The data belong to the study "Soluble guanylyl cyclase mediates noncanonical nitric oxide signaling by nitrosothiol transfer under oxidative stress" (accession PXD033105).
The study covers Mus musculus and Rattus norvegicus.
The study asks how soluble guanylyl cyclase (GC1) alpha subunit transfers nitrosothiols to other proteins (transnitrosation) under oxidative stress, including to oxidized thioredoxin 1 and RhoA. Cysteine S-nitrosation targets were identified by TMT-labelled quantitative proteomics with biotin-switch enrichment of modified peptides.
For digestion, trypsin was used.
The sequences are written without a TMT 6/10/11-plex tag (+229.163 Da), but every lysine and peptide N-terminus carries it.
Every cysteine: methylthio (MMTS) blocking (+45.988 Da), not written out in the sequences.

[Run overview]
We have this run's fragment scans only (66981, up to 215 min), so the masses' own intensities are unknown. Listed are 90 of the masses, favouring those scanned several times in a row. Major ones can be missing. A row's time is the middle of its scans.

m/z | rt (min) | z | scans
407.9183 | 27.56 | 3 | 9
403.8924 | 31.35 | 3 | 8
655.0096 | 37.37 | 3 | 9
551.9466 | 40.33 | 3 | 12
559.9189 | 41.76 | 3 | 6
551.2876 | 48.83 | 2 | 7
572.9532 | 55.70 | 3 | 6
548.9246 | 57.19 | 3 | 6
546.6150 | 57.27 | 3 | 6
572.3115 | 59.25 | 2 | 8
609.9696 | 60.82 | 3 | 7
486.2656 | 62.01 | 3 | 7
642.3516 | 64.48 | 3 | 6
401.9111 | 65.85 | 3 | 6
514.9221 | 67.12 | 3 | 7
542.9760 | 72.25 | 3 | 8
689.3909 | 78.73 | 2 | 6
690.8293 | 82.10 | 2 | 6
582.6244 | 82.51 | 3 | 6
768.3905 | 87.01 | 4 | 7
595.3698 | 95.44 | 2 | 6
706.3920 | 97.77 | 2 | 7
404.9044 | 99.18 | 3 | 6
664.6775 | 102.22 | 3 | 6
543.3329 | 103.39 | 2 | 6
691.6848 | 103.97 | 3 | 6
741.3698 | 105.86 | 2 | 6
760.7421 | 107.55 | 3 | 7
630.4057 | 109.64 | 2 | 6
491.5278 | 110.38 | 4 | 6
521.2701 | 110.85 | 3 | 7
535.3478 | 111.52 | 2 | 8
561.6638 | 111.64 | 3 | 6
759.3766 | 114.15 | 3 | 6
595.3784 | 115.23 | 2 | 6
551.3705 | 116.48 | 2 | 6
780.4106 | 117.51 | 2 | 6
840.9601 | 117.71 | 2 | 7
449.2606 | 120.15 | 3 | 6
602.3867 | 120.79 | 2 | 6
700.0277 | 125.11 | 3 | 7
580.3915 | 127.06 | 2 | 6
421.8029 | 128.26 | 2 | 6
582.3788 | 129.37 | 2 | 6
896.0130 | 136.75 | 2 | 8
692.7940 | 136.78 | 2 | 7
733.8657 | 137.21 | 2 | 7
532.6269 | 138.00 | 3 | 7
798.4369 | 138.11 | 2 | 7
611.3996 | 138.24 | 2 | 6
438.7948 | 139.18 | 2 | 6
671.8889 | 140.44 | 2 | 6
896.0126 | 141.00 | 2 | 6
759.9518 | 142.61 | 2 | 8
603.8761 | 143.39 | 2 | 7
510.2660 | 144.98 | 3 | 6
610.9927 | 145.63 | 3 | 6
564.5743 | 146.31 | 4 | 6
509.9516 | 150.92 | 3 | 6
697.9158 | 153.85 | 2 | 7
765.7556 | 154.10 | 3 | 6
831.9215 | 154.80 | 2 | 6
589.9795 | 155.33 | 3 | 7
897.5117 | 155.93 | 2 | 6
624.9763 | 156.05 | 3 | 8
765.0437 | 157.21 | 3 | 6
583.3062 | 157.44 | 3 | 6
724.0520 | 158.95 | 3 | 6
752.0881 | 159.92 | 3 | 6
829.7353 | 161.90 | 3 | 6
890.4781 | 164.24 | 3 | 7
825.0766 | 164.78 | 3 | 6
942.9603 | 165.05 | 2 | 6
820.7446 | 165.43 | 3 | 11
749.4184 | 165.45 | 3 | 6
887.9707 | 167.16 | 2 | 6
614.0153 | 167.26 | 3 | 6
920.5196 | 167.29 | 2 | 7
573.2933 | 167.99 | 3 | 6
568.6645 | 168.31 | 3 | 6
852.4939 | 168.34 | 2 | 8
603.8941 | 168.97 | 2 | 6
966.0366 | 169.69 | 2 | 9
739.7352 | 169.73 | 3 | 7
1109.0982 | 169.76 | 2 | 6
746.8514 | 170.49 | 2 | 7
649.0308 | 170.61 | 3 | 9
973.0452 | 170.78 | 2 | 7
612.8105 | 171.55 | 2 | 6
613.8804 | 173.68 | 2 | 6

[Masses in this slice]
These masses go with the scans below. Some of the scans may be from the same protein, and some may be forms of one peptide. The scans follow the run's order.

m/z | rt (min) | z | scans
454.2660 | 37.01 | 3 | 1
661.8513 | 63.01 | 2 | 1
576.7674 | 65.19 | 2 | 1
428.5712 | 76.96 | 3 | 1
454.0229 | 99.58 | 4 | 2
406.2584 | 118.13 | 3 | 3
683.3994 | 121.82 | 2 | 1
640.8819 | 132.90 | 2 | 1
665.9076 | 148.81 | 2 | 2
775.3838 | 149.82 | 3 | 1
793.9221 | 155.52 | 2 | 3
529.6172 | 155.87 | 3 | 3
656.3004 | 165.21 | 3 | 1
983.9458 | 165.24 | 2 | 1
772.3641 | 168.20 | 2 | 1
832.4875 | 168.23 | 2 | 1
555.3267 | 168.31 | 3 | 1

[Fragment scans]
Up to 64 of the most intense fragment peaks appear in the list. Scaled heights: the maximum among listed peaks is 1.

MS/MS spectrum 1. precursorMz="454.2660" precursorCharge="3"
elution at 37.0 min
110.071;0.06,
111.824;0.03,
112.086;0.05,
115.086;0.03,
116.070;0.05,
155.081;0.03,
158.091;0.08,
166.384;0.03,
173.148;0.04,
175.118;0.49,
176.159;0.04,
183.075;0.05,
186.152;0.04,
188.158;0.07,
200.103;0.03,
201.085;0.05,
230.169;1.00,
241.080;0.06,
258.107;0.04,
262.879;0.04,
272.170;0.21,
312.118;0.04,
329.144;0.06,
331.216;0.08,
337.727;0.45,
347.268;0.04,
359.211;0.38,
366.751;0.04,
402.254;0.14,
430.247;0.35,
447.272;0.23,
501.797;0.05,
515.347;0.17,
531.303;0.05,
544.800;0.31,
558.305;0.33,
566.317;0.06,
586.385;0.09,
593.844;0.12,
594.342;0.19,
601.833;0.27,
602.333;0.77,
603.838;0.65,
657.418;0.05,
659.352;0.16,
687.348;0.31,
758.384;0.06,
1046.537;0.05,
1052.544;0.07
Hits:
- EAQEAAKR	98%
Identified fragments: 112.086 [immonium R-NH3] | 158.091 [y1-NH3] | 175.118 [y1] | 230.169 [tag ion] | 329.144 [internal-AQE] | 331.216 [a1] | 337.727 [y4²⁺] | 359.211 [b1] | 430.247 [b2] | 501.797 [y7²⁺] | 515.347 [y2-NH3] | 558.305 [b3] | 586.385 [y3-NH3] | 593.844 [b7²⁺] | 657.418 [y4-NH3] | 659.352 [a4] | 687.348 [b4] | 758.384 [b5]

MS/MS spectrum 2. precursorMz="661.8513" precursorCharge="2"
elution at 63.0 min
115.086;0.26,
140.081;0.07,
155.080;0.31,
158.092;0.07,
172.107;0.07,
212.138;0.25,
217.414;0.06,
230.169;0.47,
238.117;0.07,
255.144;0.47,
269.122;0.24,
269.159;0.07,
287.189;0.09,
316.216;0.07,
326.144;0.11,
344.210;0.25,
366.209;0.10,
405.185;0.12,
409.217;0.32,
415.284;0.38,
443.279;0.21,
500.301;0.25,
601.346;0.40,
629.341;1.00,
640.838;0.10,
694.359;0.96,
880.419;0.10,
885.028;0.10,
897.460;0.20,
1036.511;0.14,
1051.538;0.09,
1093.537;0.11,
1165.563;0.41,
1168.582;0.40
Hits:
- GGVGEPGGGPGPR	99%
Identified fragments: 155.080 [internal-PG] | 158.092 [y1-NH3] | 230.169 [tag ion] | 255.144 [y2-NH3] | 269.122 [internal-PGGG] | 287.189 [b1] | 316.216 [a2] | 344.210 [b2] | 409.217 [y4-NH3] | 415.284 [a3] | 443.279 [b3] | 500.301 [b4] | 601.346 [a5] | 629.341 [b5] | 694.359 [y8] | 880.419 [y10] | 897.460 [b9] | 1036.511 [y12] | 1051.538 [b11]

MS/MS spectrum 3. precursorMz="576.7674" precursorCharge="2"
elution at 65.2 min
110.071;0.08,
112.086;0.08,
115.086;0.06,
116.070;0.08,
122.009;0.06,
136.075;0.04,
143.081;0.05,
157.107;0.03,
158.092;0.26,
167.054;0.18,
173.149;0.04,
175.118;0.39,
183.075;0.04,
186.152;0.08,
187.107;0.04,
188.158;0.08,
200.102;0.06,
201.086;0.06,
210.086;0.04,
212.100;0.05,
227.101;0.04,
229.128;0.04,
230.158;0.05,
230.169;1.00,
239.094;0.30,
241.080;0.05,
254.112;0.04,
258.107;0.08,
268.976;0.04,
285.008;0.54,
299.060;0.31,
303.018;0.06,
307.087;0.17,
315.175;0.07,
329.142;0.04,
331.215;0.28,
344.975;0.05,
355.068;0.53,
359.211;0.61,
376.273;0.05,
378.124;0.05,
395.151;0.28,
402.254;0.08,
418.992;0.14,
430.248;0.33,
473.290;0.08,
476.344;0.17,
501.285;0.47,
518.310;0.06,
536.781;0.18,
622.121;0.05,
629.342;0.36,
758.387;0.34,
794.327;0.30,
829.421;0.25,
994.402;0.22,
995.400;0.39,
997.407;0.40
Hits:
- EAAQEACR	99%
Identified fragments: 112.086 [immonium R-NH3] | 115.086 [internal-AA-CO] | 143.081 [internal-AA] | 157.107 [y1-H2O] | 158.092 [y1-NH3] | 175.118 [y1] | 183.075 [internal-EA-H2O] | 200.102 [internal-AQ] | 201.086 [internal-EA] | 230.169 [tag ion] | 258.107 [internal-QE] | 307.087 [y2-NH3] | 329.142 [internal-AQE] | 331.215 [a1] | 359.211 [b1] | 378.124 [y3-NH3] | 395.151 [y3] | 402.254 [a2] | 430.248 [b2] | 473.290 [a3] | 501.285 [b3] | 629.342 [b4] | 758.387 [b5] | 794.327 [y7] | 829.421 [b6]

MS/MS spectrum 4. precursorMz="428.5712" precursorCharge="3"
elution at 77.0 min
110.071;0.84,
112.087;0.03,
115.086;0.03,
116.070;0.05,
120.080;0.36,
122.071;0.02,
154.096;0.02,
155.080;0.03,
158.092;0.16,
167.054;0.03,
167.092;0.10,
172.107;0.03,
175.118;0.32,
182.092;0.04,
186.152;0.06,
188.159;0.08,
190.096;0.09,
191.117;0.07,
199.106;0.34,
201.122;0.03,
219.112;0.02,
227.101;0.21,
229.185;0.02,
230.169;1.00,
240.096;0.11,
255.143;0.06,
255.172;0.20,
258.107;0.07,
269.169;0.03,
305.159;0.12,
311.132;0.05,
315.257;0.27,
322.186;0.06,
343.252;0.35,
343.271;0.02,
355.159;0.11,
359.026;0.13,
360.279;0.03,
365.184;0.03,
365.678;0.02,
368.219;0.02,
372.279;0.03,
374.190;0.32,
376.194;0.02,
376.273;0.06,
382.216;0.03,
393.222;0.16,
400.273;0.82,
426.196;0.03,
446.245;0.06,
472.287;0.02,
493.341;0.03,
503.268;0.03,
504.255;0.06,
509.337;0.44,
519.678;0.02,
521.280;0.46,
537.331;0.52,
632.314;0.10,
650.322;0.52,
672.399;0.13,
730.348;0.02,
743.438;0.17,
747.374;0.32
Hits:
- IGHPEQAFR	99%
Identified fragments: 110.071 [immonium H] | 112.087 [immonium R-NH3] | 120.080 [immonium F] | 158.092 [y1-NH3] | 175.118 [y1] | 191.117 [internal-AF-CO] | 199.106 [internal-PE-CO] | 219.112 [internal-AF] | 227.101 [internal-PE] | 230.169 [tag ion] | 240.096 [internal-EQ-H2O] | 258.107 [internal-EQ] | 269.169 [b3²⁺] | 305.159 [y2-NH3] | 315.257 [a1] | 322.186 [y2] | 343.252 [b1] | 355.159 [internal-PEQ] | 365.184 [y6-H2O²⁺] | 365.678 [y6-NH3²⁺] | 372.279 [a2] | 374.190 [y6²⁺] | 376.194 [y3-NH3] | 382.216 [b5²⁺] | 393.222 [y3] | 400.273 [b2] | 426.196 [internal-PEQA] | 446.245 [b6²⁺] | 503.268 [y4-H2O] | 504.255 [y4-NH3] | 509.337 [a3] | 521.280 [y4] | 537.331 [b3] | 632.314 [y5-H2O] | 650.322 [y5] | 730.348 [y6-NH3] | 747.374 [y6]

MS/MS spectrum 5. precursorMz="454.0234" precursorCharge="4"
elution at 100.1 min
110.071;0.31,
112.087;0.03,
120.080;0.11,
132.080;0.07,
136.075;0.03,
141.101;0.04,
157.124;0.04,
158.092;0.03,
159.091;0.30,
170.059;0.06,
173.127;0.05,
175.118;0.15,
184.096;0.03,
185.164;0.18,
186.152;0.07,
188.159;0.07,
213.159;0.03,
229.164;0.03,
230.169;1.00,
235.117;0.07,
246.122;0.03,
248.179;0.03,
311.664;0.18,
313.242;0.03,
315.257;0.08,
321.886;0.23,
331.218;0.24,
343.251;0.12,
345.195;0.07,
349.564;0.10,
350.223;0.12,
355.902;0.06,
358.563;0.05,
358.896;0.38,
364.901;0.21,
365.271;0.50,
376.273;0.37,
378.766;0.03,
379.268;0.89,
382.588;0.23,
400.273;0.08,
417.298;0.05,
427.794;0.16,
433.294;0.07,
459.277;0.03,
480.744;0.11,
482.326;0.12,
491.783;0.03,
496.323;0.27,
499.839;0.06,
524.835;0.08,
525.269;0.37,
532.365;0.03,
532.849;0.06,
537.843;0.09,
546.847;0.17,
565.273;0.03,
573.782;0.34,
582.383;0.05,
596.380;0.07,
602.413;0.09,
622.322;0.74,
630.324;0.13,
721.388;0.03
Hits:
- IGKPHTVPCK	99%
Identified fragments: 110.071 [immonium H] | 230.169 [tag ion] | 235.117 [internal-PH] | 311.664 [y3²⁺] | 315.257 [a1] | 331.218 [b5³⁺] | 343.251 [b1] | 364.901 [b6³⁺] | 376.273 [y1] | 379.268 [b3²⁺] | 400.273 [b2] | 427.794 [b4²⁺] | 496.323 [b5²⁺] | 525.269 [y2] | 537.843 [b6-H2O²⁺] | 546.847 [b6²⁺] | 596.380 [b7²⁺] | 622.322 [y3] | 721.388 [y4]

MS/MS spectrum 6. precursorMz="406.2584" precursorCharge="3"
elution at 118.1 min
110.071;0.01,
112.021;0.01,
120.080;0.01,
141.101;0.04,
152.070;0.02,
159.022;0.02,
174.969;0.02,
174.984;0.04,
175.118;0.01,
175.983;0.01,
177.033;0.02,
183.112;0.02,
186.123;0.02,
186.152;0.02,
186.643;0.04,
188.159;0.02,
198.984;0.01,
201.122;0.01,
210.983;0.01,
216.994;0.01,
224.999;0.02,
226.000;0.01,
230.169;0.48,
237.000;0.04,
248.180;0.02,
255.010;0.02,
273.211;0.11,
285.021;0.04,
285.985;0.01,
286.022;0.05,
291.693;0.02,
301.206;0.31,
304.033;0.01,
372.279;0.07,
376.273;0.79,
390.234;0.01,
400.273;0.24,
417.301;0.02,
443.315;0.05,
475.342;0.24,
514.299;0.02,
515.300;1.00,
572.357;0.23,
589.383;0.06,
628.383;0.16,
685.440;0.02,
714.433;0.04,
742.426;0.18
Hits:
- AVDLNVK	99%
Identified fragments: 230.169 [tag ion] | 273.211 [a1] | 301.206 [b1] | 372.279 [a2] | 376.273 [y1] | 400.273 [b2] | 475.342 [y2] | 515.300 [b3] | 572.357 [y3-NH3] | 589.383 [y3] | 628.383 [b4] | 685.440 [y4-NH3] | 714.433 [a5] | 742.426 [b5]

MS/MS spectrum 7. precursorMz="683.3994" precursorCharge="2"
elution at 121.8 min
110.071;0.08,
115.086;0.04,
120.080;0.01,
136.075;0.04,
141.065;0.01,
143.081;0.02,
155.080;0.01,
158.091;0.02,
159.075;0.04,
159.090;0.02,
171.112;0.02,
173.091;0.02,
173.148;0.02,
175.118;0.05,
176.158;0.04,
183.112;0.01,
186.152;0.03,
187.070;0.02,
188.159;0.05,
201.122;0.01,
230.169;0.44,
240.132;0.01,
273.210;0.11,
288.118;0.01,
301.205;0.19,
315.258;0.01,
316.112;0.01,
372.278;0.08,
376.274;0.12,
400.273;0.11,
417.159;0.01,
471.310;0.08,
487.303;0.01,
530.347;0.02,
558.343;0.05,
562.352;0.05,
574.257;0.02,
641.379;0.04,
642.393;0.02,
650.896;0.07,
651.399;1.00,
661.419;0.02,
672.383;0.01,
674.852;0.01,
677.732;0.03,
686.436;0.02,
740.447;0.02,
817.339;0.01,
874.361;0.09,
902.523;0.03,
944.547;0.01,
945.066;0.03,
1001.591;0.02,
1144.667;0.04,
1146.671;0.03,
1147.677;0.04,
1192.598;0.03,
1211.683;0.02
Hits:
- AVASM[+15.9949]VWK	99%
Identified fragments: 159.090 [immonium W] | 230.169 [tag ion] | 273.210 [a1] | 301.205 [b1] | 372.278 [a2] | 376.274 [y1] | 400.273 [b2] | 471.310 [b3] | 530.347 [a4] | 558.343 [b4] | 562.352 [y2] | 641.379 [b5-CH4SO] | 651.399 [parent-CH4SO²⁺] | 661.419 [y3] | 740.447 [b6-CH4SO] | 902.523 [y6-CH4SO] | 1001.591 [y7-CH4SO]

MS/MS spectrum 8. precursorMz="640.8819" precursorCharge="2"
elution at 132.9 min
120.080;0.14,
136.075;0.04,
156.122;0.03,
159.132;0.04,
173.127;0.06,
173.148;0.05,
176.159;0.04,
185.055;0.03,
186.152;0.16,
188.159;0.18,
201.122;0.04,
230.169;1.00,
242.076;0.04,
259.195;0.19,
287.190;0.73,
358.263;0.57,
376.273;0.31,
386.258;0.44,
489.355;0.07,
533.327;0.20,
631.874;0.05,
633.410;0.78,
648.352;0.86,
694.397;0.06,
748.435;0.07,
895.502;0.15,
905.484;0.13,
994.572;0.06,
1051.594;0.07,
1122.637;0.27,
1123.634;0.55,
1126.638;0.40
Hits:
- GVFDSGLK	99%
Identified fragments: 120.080 [immonium F] | 230.169 [tag ion] | 259.195 [a1] | 287.190 [b1] | 358.263 [a2] | 376.273 [y1] | 386.258 [b2] | 489.355 [y2] | 533.327 [b3] | 631.874 [parent-H2O²⁺] | 633.410 [y4] | 648.352 [b4] | 748.435 [y5] | 895.502 [y6] | 905.484 [b7] | 994.572 [y7]

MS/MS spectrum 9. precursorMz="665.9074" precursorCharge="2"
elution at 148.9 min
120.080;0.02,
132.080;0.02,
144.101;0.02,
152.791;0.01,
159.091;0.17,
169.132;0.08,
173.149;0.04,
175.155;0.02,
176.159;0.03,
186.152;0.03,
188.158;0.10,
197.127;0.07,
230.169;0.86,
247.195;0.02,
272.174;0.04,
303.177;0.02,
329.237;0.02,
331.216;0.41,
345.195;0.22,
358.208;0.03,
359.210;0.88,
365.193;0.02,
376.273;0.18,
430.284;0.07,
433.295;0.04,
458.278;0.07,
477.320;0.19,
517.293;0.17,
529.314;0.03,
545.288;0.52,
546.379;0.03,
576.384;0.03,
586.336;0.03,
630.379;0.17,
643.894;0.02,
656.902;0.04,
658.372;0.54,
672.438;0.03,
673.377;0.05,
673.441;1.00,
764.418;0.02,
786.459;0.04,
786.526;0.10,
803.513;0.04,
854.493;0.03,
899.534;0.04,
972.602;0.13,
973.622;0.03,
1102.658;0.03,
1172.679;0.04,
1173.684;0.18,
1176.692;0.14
Hits:
- EWIPVTK	99%
Identified fragments: 159.091 [immonium W] | 169.132 [internal-PV-CO] | 197.127 [internal-PV] | 230.169 [tag ion] | 331.216 [a1] | 359.210 [b1] | 376.273 [y1] | 477.320 [y2] | 517.293 [a2] | 545.288 [b2] | 576.384 [y3] | 630.379 [a3] | 656.902 [parent-H2O²⁺] | 658.372 [b3] | 673.441 [y4] | 786.526 [y5] | 854.493 [b5] | 972.602 [y6]

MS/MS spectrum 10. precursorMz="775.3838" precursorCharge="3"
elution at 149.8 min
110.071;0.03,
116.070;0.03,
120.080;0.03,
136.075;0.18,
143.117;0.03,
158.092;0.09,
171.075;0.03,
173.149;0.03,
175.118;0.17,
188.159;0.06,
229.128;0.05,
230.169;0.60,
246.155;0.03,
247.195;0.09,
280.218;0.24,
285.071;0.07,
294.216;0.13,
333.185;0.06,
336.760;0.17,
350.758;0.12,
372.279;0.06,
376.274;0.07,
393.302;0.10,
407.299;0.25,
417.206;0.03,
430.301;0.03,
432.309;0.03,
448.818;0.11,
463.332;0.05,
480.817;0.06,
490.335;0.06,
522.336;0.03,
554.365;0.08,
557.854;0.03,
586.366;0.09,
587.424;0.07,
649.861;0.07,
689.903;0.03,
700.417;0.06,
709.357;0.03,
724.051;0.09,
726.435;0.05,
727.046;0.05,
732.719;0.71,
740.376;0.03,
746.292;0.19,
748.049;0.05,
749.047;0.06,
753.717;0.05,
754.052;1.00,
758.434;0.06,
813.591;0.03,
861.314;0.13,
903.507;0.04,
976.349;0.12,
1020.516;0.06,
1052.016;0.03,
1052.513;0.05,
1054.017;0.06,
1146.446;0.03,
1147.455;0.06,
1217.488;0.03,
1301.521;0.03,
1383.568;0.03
Hits:
- KLLM[+15.9949]M[+15.9949]AGIDDCYTSAR	99%
Identified fragments: 136.075 [immonium Y] | 158.092 [y1-NH3] | 175.118 [y1] | 229.128 [y2-NH3] | 230.169 [tag ion] | 246.155 [y2] | 294.216 [b1²⁺] | 333.185 [y3] | 350.758 [b2²⁺] | 407.299 [b3²⁺] | 417.206 [y4-NH3] | 480.817 [b4²⁺] | 587.424 [b1] | 746.292 [y6] | 754.052 [parent-CH4SO³⁺] | 813.591 [b3] | 861.314 [y7] | 976.349 [y8] | 1146.446 [y10] | 1217.488 [y11]

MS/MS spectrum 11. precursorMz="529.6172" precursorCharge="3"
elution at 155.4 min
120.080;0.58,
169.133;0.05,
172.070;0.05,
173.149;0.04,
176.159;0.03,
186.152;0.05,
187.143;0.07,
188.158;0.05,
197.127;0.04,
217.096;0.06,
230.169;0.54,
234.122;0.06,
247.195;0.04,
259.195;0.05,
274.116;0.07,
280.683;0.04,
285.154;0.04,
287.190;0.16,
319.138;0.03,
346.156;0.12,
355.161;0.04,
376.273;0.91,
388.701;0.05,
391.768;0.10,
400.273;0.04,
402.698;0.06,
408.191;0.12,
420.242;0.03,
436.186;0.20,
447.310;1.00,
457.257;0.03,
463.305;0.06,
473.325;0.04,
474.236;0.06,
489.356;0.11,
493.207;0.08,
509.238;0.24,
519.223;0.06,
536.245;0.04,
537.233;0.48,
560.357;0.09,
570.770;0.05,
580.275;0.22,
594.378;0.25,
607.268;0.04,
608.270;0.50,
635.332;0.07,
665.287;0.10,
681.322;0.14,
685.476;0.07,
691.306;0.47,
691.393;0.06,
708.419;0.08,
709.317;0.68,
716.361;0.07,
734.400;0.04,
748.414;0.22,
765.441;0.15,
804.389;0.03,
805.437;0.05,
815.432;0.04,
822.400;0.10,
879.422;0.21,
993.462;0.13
Hits:
- GCTATLGNFAK	99%
Identified fragments: 120.080 [immonium F] | 172.070 [internal-GN] | 230.169 [tag ion] | 259.195 [a1] | 285.154 [internal-LGN] | 287.190 [b1] | 319.138 [internal-GNF] | 376.273 [y1] | 408.191 [a2] | 436.186 [b2] | 447.310 [y2] | 509.238 [a3] | 519.223 [b3-H2O] | 537.233 [b3] | 580.275 [a4] | 594.378 [y3] | 608.270 [b4] | 681.322 [a5] | 691.306 [b5-H2O] | 691.393 [y4-NH3] | 708.419 [y4] | 709.317 [b5] | 748.414 [y5-NH3] | 765.441 [y5] | 804.389 [b6-H2O] | 822.400 [b6] | 879.422 [b7] | 993.462 [b8]

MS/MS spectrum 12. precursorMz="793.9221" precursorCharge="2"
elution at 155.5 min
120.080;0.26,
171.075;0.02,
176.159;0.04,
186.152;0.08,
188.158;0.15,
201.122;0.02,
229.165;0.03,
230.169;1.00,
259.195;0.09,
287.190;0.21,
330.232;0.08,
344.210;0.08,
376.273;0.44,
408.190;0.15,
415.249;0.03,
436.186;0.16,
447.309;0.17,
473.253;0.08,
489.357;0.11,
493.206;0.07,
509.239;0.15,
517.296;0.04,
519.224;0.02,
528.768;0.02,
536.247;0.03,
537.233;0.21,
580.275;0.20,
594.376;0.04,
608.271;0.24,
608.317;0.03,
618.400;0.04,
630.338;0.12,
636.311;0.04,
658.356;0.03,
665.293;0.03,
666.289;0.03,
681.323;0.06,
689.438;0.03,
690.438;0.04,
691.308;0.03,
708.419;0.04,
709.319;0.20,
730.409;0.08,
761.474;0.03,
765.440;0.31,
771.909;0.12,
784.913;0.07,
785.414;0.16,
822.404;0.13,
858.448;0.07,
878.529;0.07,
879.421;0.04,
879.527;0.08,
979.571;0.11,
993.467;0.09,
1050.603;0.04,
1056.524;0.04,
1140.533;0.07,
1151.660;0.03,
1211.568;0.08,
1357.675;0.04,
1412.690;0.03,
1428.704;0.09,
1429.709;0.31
Same neutral mass as scan 11, in a different charge state and at about the same time. The peaks in common include that scan's b6, b7, b8, y1, y2, y3, y4 and y5.
Hits:
- GCTATLGNFAK	99%
Identified fragments: 120.080 [immonium F] | 230.169 [tag ion] | 259.195 [a1] | 287.190 [b1] | 376.273 [y1] | 408.190 [a2] | 436.186 [b2] | 447.309 [y2] | 509.239 [a3] | 517.296 [y8-NH3²⁺] | 519.224 [b3-H2O] | 537.233 [b3] | 580.275 [a4] | 594.376 [y3] | 608.271 [b4] | 681.323 [a5] | 691.308 [b5-H2O] | 708.419 [y4] | 709.319 [b5] | 765.440 [y5] | 784.913 [parent-H2O²⁺] | 785.414 [parent-NH3²⁺] | 822.404 [b6] | 878.529 [y6] | 879.421 [b7] | 879.527 [y6 isotope] | 979.571 [y7] | 993.467 [b8] | 1050.603 [y8] | 1140.533 [b9] | 1151.660 [y9] | 1211.568 [b10]
Probable co-eluting peptide: NATNVEQSFM[+15.9949]TM[+15.9949]AAEIK/3 at m/z 792.40, with 415.249 [b2] | 489.357 [y2] | 618.400 [y3] | 630.338 [b4] | 689.438 [y4] | 858.448 [b6]

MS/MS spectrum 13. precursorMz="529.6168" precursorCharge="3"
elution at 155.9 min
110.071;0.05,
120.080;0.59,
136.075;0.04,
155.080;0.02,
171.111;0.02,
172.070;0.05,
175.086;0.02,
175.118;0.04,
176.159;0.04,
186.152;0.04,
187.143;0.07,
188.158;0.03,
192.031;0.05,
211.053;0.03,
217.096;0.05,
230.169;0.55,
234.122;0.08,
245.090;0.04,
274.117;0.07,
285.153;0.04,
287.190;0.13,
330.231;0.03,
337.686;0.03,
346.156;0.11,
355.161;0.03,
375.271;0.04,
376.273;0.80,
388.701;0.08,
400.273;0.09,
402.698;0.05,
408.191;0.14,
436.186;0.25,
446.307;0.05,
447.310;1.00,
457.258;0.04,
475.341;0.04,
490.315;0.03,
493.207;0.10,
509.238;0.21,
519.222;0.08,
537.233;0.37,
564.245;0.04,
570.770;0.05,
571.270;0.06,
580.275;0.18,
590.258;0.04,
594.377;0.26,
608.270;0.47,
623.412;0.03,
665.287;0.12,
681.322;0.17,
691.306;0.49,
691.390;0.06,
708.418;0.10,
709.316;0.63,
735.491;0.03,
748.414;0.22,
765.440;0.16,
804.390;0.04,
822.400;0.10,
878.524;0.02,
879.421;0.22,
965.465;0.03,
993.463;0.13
The same neutral mass as scan 12, in a different charge state and at about the same time. The peaks in common include scan 12's b7, b8, y1, y2, y3, y4, y5 and y6.
Hits:
- GCTATLGNFAK	99%
Identified fragments: 120.080 [immonium F] | 171.111 [internal-LG] | 172.070 [internal-GN] | 230.169 [tag ion] | 285.153 [internal-LGN] | 287.190 [b1] | 376.273 [y1] | 408.191 [a2] | 436.186 [b2] | 447.310 [y2] | 509.238 [a3] | 519.222 [b3-H2O] | 537.233 [b3] | 580.275 [a4] | 590.258 [b4-H2O] | 594.377 [y3] | 608.270 [b4] | 681.322 [a5] | 691.306 [b5-H2O] | 691.390 [y4-NH3] | 708.418 [y4] | 709.316 [b5] | 748.414 [y5-NH3] | 765.440 [y5] | 804.390 [b6-H2O] | 822.400 [b6] | 878.524 [y6] | 879.421 [b7] | 965.465 [a8] | 993.463 [b8]

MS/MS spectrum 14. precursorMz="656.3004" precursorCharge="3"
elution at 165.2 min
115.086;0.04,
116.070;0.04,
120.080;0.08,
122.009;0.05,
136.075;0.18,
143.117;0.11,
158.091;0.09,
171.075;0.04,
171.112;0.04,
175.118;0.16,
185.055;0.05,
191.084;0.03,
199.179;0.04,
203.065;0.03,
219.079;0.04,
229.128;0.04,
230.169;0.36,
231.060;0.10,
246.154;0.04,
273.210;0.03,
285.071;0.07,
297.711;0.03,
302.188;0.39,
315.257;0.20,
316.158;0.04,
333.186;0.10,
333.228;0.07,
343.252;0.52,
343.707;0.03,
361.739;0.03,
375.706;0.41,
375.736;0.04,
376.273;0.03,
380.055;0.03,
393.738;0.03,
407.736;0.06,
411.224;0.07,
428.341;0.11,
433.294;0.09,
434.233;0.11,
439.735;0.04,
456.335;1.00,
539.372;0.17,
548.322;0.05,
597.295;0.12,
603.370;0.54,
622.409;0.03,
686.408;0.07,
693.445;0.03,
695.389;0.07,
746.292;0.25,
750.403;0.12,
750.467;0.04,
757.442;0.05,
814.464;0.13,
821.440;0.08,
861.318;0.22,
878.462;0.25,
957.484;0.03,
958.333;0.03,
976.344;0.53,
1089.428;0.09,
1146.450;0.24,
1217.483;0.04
Compared with scan 10, the neutral mass is about 357.25 Da lighter. The peaks in common include scan 10's y1, y2, y3, y6, y7, y8, y10 and y11. Shifted by that mass: that scan's b3 to 456.335 (b2 here).
Hits:
- LLM[+15.9949]M[+15.9949]AGIDDCYTSAR	99%
Identified fragments: 136.075 [immonium Y] | 143.117 [internal-GI-CO] | 158.091 [y1-NH3] | 171.112 [internal-GI] | 175.118 [y1] | 191.084 [internal-M[+15.9949]A-CO] | 203.065 [internal-DD-CO] | 219.079 [internal-M[+15.9949]A] | 229.128 [y2-NH3] | 230.169 [tag ion] | 231.060 [internal-DD] | 246.154 [y2] | 315.257 [a1] | 316.158 [y3-NH3] | 333.186 [y3] | 343.252 [b1] | 380.055 [internal-DDC] | 428.341 [a2] | 434.233 [y4] | 456.335 [b2] | 539.372 [b3-CH4SO] | 597.295 [y5] | 603.370 [b3] | 686.408 [b4-CH4SO] | 746.292 [y6] | 750.403 [b4] | 757.442 [b5-CH4SO] | 814.464 [b6-CH4SO] | 821.440 [b5] | 861.318 [y7] | 878.462 [b6] | 958.333 [y8-H2O] | 976.344 [y8] | 1089.428 [y9] | 1146.450 [y10] | 1217.483 [y11]

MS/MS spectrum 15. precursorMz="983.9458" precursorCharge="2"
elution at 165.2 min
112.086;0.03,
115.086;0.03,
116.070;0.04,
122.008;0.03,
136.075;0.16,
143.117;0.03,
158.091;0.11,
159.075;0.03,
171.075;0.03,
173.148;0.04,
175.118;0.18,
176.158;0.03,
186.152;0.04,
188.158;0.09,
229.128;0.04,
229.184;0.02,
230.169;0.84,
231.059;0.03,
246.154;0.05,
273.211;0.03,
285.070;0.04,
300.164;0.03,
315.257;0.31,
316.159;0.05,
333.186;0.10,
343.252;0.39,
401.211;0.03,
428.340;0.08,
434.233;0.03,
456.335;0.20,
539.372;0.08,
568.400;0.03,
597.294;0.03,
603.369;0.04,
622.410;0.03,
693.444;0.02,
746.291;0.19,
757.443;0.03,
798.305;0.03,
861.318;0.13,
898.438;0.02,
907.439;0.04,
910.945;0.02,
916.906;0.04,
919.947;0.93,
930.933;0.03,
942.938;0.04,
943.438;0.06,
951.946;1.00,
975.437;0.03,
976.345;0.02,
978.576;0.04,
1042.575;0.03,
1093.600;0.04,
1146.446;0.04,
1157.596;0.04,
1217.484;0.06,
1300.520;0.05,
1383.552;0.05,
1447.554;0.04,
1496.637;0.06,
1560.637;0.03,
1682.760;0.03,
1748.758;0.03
The same neutral mass as scan 14, in a different charge state and at about the same time. Recurring here: that scan's y3, y4, y5, y6, y7, y8, y10 and y11.
Hits:
- LLM[+15.9949]M[+15.9949]AGIDDCYTSAR	99%
Identified fragments: 112.086 [immonium R-NH3] | 136.075 [immonium Y] | 158.091 [y1-NH3] | 175.118 [y1] | 229.128 [y2-NH3] | 230.169 [tag ion] | 246.154 [y2] | 315.257 [a1] | 316.159 [y3-NH3] | 333.186 [y3] | 343.252 [b1] | 428.340 [a2] | 434.233 [y4] | 456.335 [b2] | 539.372 [b3-CH4SO] | 597.294 [y5] | 603.369 [b3] | 746.291 [y6] | 757.443 [b5-CH4SO] | 861.318 [y7] | 951.946 [parent-CH4SO²⁺] | 975.437 [parent-NH3²⁺] | 976.345 [y8] | 1042.575 [b8-CH4SO] | 1146.446 [y10] | 1157.596 [b9-CH4SO] | 1217.484 [y11] | 1300.520 [y12-CH4SO] | 1447.554 [y13-CH4SO] | 1560.637 [y14-CH4SO]

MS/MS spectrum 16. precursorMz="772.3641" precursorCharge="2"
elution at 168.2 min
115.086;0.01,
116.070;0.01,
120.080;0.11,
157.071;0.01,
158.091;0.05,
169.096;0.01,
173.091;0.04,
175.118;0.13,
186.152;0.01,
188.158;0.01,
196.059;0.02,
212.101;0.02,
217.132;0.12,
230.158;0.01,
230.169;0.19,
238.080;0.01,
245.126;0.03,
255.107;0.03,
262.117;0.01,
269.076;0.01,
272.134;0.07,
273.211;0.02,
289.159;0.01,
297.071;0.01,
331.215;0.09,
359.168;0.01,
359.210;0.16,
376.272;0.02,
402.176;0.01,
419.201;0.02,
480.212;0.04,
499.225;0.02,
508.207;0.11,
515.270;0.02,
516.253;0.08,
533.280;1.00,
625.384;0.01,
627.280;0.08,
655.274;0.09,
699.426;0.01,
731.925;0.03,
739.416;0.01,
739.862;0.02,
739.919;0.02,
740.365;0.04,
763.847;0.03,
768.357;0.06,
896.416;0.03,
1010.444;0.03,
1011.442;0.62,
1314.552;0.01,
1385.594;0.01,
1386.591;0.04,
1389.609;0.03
Hits:
- ECFLQDPFNR	99%
Identified fragments: 120.080 [immonium F] | 158.091 [y1-NH3] | 175.118 [y1] | 217.132 [internal-PF-CO] | 230.169 [tag ion] | 245.126 [internal-PF] | 262.117 [internal-FN] | 269.076 [internal-CF-CO] | 272.134 [y2-NH3] | 289.159 [y2] | 297.071 [internal-CF] | 331.215 [a1] | 359.168 [internal-PFN] | 359.210 [b1] | 419.201 [y3-NH3] | 480.212 [a2] | 508.207 [b2] | 515.270 [y4-H2O] | 516.253 [y4-NH3] | 533.280 [y4] | 627.280 [a3] | 655.274 [b3] | 740.365 [a4] | 763.847 [parent-NH3²⁺] | 768.357 [b4] | 896.416 [b5] | 1011.442 [b6]

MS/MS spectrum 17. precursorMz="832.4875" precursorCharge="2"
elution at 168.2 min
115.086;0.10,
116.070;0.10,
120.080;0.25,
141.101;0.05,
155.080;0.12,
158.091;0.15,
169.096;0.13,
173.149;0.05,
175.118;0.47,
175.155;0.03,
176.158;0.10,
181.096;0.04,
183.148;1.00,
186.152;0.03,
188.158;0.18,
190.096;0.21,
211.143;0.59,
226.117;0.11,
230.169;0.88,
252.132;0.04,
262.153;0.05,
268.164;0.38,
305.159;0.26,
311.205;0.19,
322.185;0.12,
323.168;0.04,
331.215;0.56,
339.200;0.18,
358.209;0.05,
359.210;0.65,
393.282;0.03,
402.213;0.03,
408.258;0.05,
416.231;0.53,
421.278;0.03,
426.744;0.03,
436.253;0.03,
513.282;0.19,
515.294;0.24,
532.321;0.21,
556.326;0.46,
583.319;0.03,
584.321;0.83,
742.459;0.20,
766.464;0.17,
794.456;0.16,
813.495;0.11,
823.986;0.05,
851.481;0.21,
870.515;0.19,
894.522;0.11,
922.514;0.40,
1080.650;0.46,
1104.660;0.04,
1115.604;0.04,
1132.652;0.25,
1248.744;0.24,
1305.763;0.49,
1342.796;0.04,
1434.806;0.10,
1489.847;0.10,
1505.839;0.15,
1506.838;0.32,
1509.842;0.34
Hits:
- EGPAPLGAPLPIFR	99%
Identified fragments: 120.080 [immonium F] | 141.101 [internal-PA-CO] | 155.080 [internal-GP] | 158.091 [y1-NH3] | 169.096 [internal-PA] | 175.118 [y1] | 183.148 [internal-PL-CO] | 211.143 [internal-PL] | 226.117 [internal-GPA] | 230.169 [tag ion] | 268.164 [internal-PLG] | 305.159 [y2-NH3] | 322.185 [y2] | 323.168 [internal-GPAP] | 331.215 [a1] | 339.200 [internal-APLG] | 358.209 [internal-PIF] | 359.210 [b1] | 416.231 [b2] | 421.278 [internal-PLPI] | 436.253 [internal-PAPLG] | 513.282 [b3] | 515.294 [y4-NH3] | 532.321 [y4] | 556.326 [a4] | 584.321 [b4] | 742.459 [y6] | 766.464 [a6] | 794.456 [b6] | 813.495 [y7] | 851.481 [b7] | 870.515 [y8] | 894.522 [a8] | 922.514 [b8] | 1080.650 [y10] | 1104.660 [a10] | 1132.652 [b10] | 1248.744 [y12] | 1305.763 [y13] | 1342.796 [b12] | 1489.847 [b13]

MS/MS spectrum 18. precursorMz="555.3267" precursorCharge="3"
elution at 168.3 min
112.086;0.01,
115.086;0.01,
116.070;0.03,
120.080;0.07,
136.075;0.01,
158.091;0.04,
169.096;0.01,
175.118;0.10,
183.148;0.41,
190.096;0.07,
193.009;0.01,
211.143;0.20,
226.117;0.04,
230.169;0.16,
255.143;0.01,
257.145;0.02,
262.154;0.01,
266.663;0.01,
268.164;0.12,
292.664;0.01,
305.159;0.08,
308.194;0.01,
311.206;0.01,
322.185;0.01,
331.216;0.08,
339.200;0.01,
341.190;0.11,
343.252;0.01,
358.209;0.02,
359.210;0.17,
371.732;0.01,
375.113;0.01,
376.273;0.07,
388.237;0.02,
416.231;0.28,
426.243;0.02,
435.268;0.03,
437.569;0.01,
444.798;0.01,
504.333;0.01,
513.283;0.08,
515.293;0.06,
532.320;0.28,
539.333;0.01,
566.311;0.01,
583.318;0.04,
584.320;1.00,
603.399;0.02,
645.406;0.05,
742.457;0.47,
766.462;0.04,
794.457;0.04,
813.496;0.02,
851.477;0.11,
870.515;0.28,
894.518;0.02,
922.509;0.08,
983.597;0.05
The same neutral mass as scan 17, in a different charge state and at about the same time. Recurring here: scan 17's b7, b8, y1, y2, y4, y6, y7 and y8.
Hits:
- EGPAPLGAPLPIFR	99%
Identified fragments: 112.086 [immonium R-NH3] | 120.080 [immonium F] | 158.091 [y1-NH3] | 169.096 [internal-PA] | 175.118 [y1] | 183.148 [internal-PL-CO] | 211.143 [internal-PL] | 226.117 [internal-GPA] | 230.169 [tag ion] | 266.663 [y4²⁺] | 268.164 [internal-PLG] | 305.159 [y2-NH3] | 308.194 [internal-PLP] | 322.185 [y2] | 331.216 [a1] | 339.200 [internal-APLG] | 358.209 [internal-PIF] | 359.210 [b1] | 371.732 [y6²⁺] | 388.237 [a2] | 416.231 [b2] | 435.268 [y3] | 513.283 [b3] | 515.293 [y4-NH3] | 532.320 [y4] | 566.311 [b4-H2O] | 584.320 [b4] | 645.406 [y5] | 742.457 [y6] | 766.462 [a6] | 794.457 [b6] | 813.496 [y7] | 851.477 [b7] | 870.515 [y8] | 894.518 [a8] | 922.509 [b8] | 983.597 [y9]

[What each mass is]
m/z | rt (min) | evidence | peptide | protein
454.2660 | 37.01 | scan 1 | EAQEAAKR | Suclg2
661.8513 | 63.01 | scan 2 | GGVGEPGGGPGPR | Fads3
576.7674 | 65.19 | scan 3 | EAAQEACR | Mipep
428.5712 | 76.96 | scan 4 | IGHPEQAFR | Mipep
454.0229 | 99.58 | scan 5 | IGKPHTVPCK | Rps2
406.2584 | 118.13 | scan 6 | AVDLNVK | Mipep
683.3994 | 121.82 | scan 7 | AVASM[+15.9949]VWK | Mipep
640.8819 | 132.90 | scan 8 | GVFDSGLK | Suclg2
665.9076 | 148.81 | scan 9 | EWIPVTK | Rps2
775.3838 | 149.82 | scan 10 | KLLM[+15.9949]M[+15.9949]AGIDDCYTSAR | Rps2
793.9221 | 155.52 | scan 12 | GCTATLGNFAK | Rps2
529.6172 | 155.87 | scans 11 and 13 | GCTATLGNFAK | Rps2
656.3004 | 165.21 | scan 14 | LLM[+15.9949]M[+15.9949]AGIDDCYTSAR | Rps2
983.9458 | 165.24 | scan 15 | LLM[+15.9949]M[+15.9949]AGIDDCYTSAR | Rps2
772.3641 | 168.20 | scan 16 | ECFLQDPFNR | Mipep
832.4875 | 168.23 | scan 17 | EGPAPLGAPLPIFR | Fads3
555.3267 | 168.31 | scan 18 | EGPAPLGAPLPIFR | Fads3

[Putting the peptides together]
- Scans 1 and 8: 2 peptides of Succinate--CoA ligase [GDP-forming] subunit beta, mitochondrial (Suclg2, A0A8I6AHY6, Rattus norvegicus). These scans cover residues 77-84 and 104-111 of its 442 residues.
- Scans 2, 17 and 18: 2 peptides of Fatty acid desaturase 3 (Fads3, Q8K1P9, Rattus norvegicus). These scans cover residues 2-28 of its 449 residues.
- Scans 3, 4, 6, 7 and 16: 5 peptides of Mitochondrial intermediate peptidase (Mipep, Q01992, Rattus norvegicus). These scans cover residues 125-141, 203-209 and 637-654 of its 710 residues.
- Scans 5, 9, 10, 11, 12, 13, 14 and 15: 5 peptides of Small ribosomal subunit protein uS5 (Rps2, P27952, Rattus norvegicus). These scans cover residues 59-65, 174-183 and 212-238 of its 293 residues.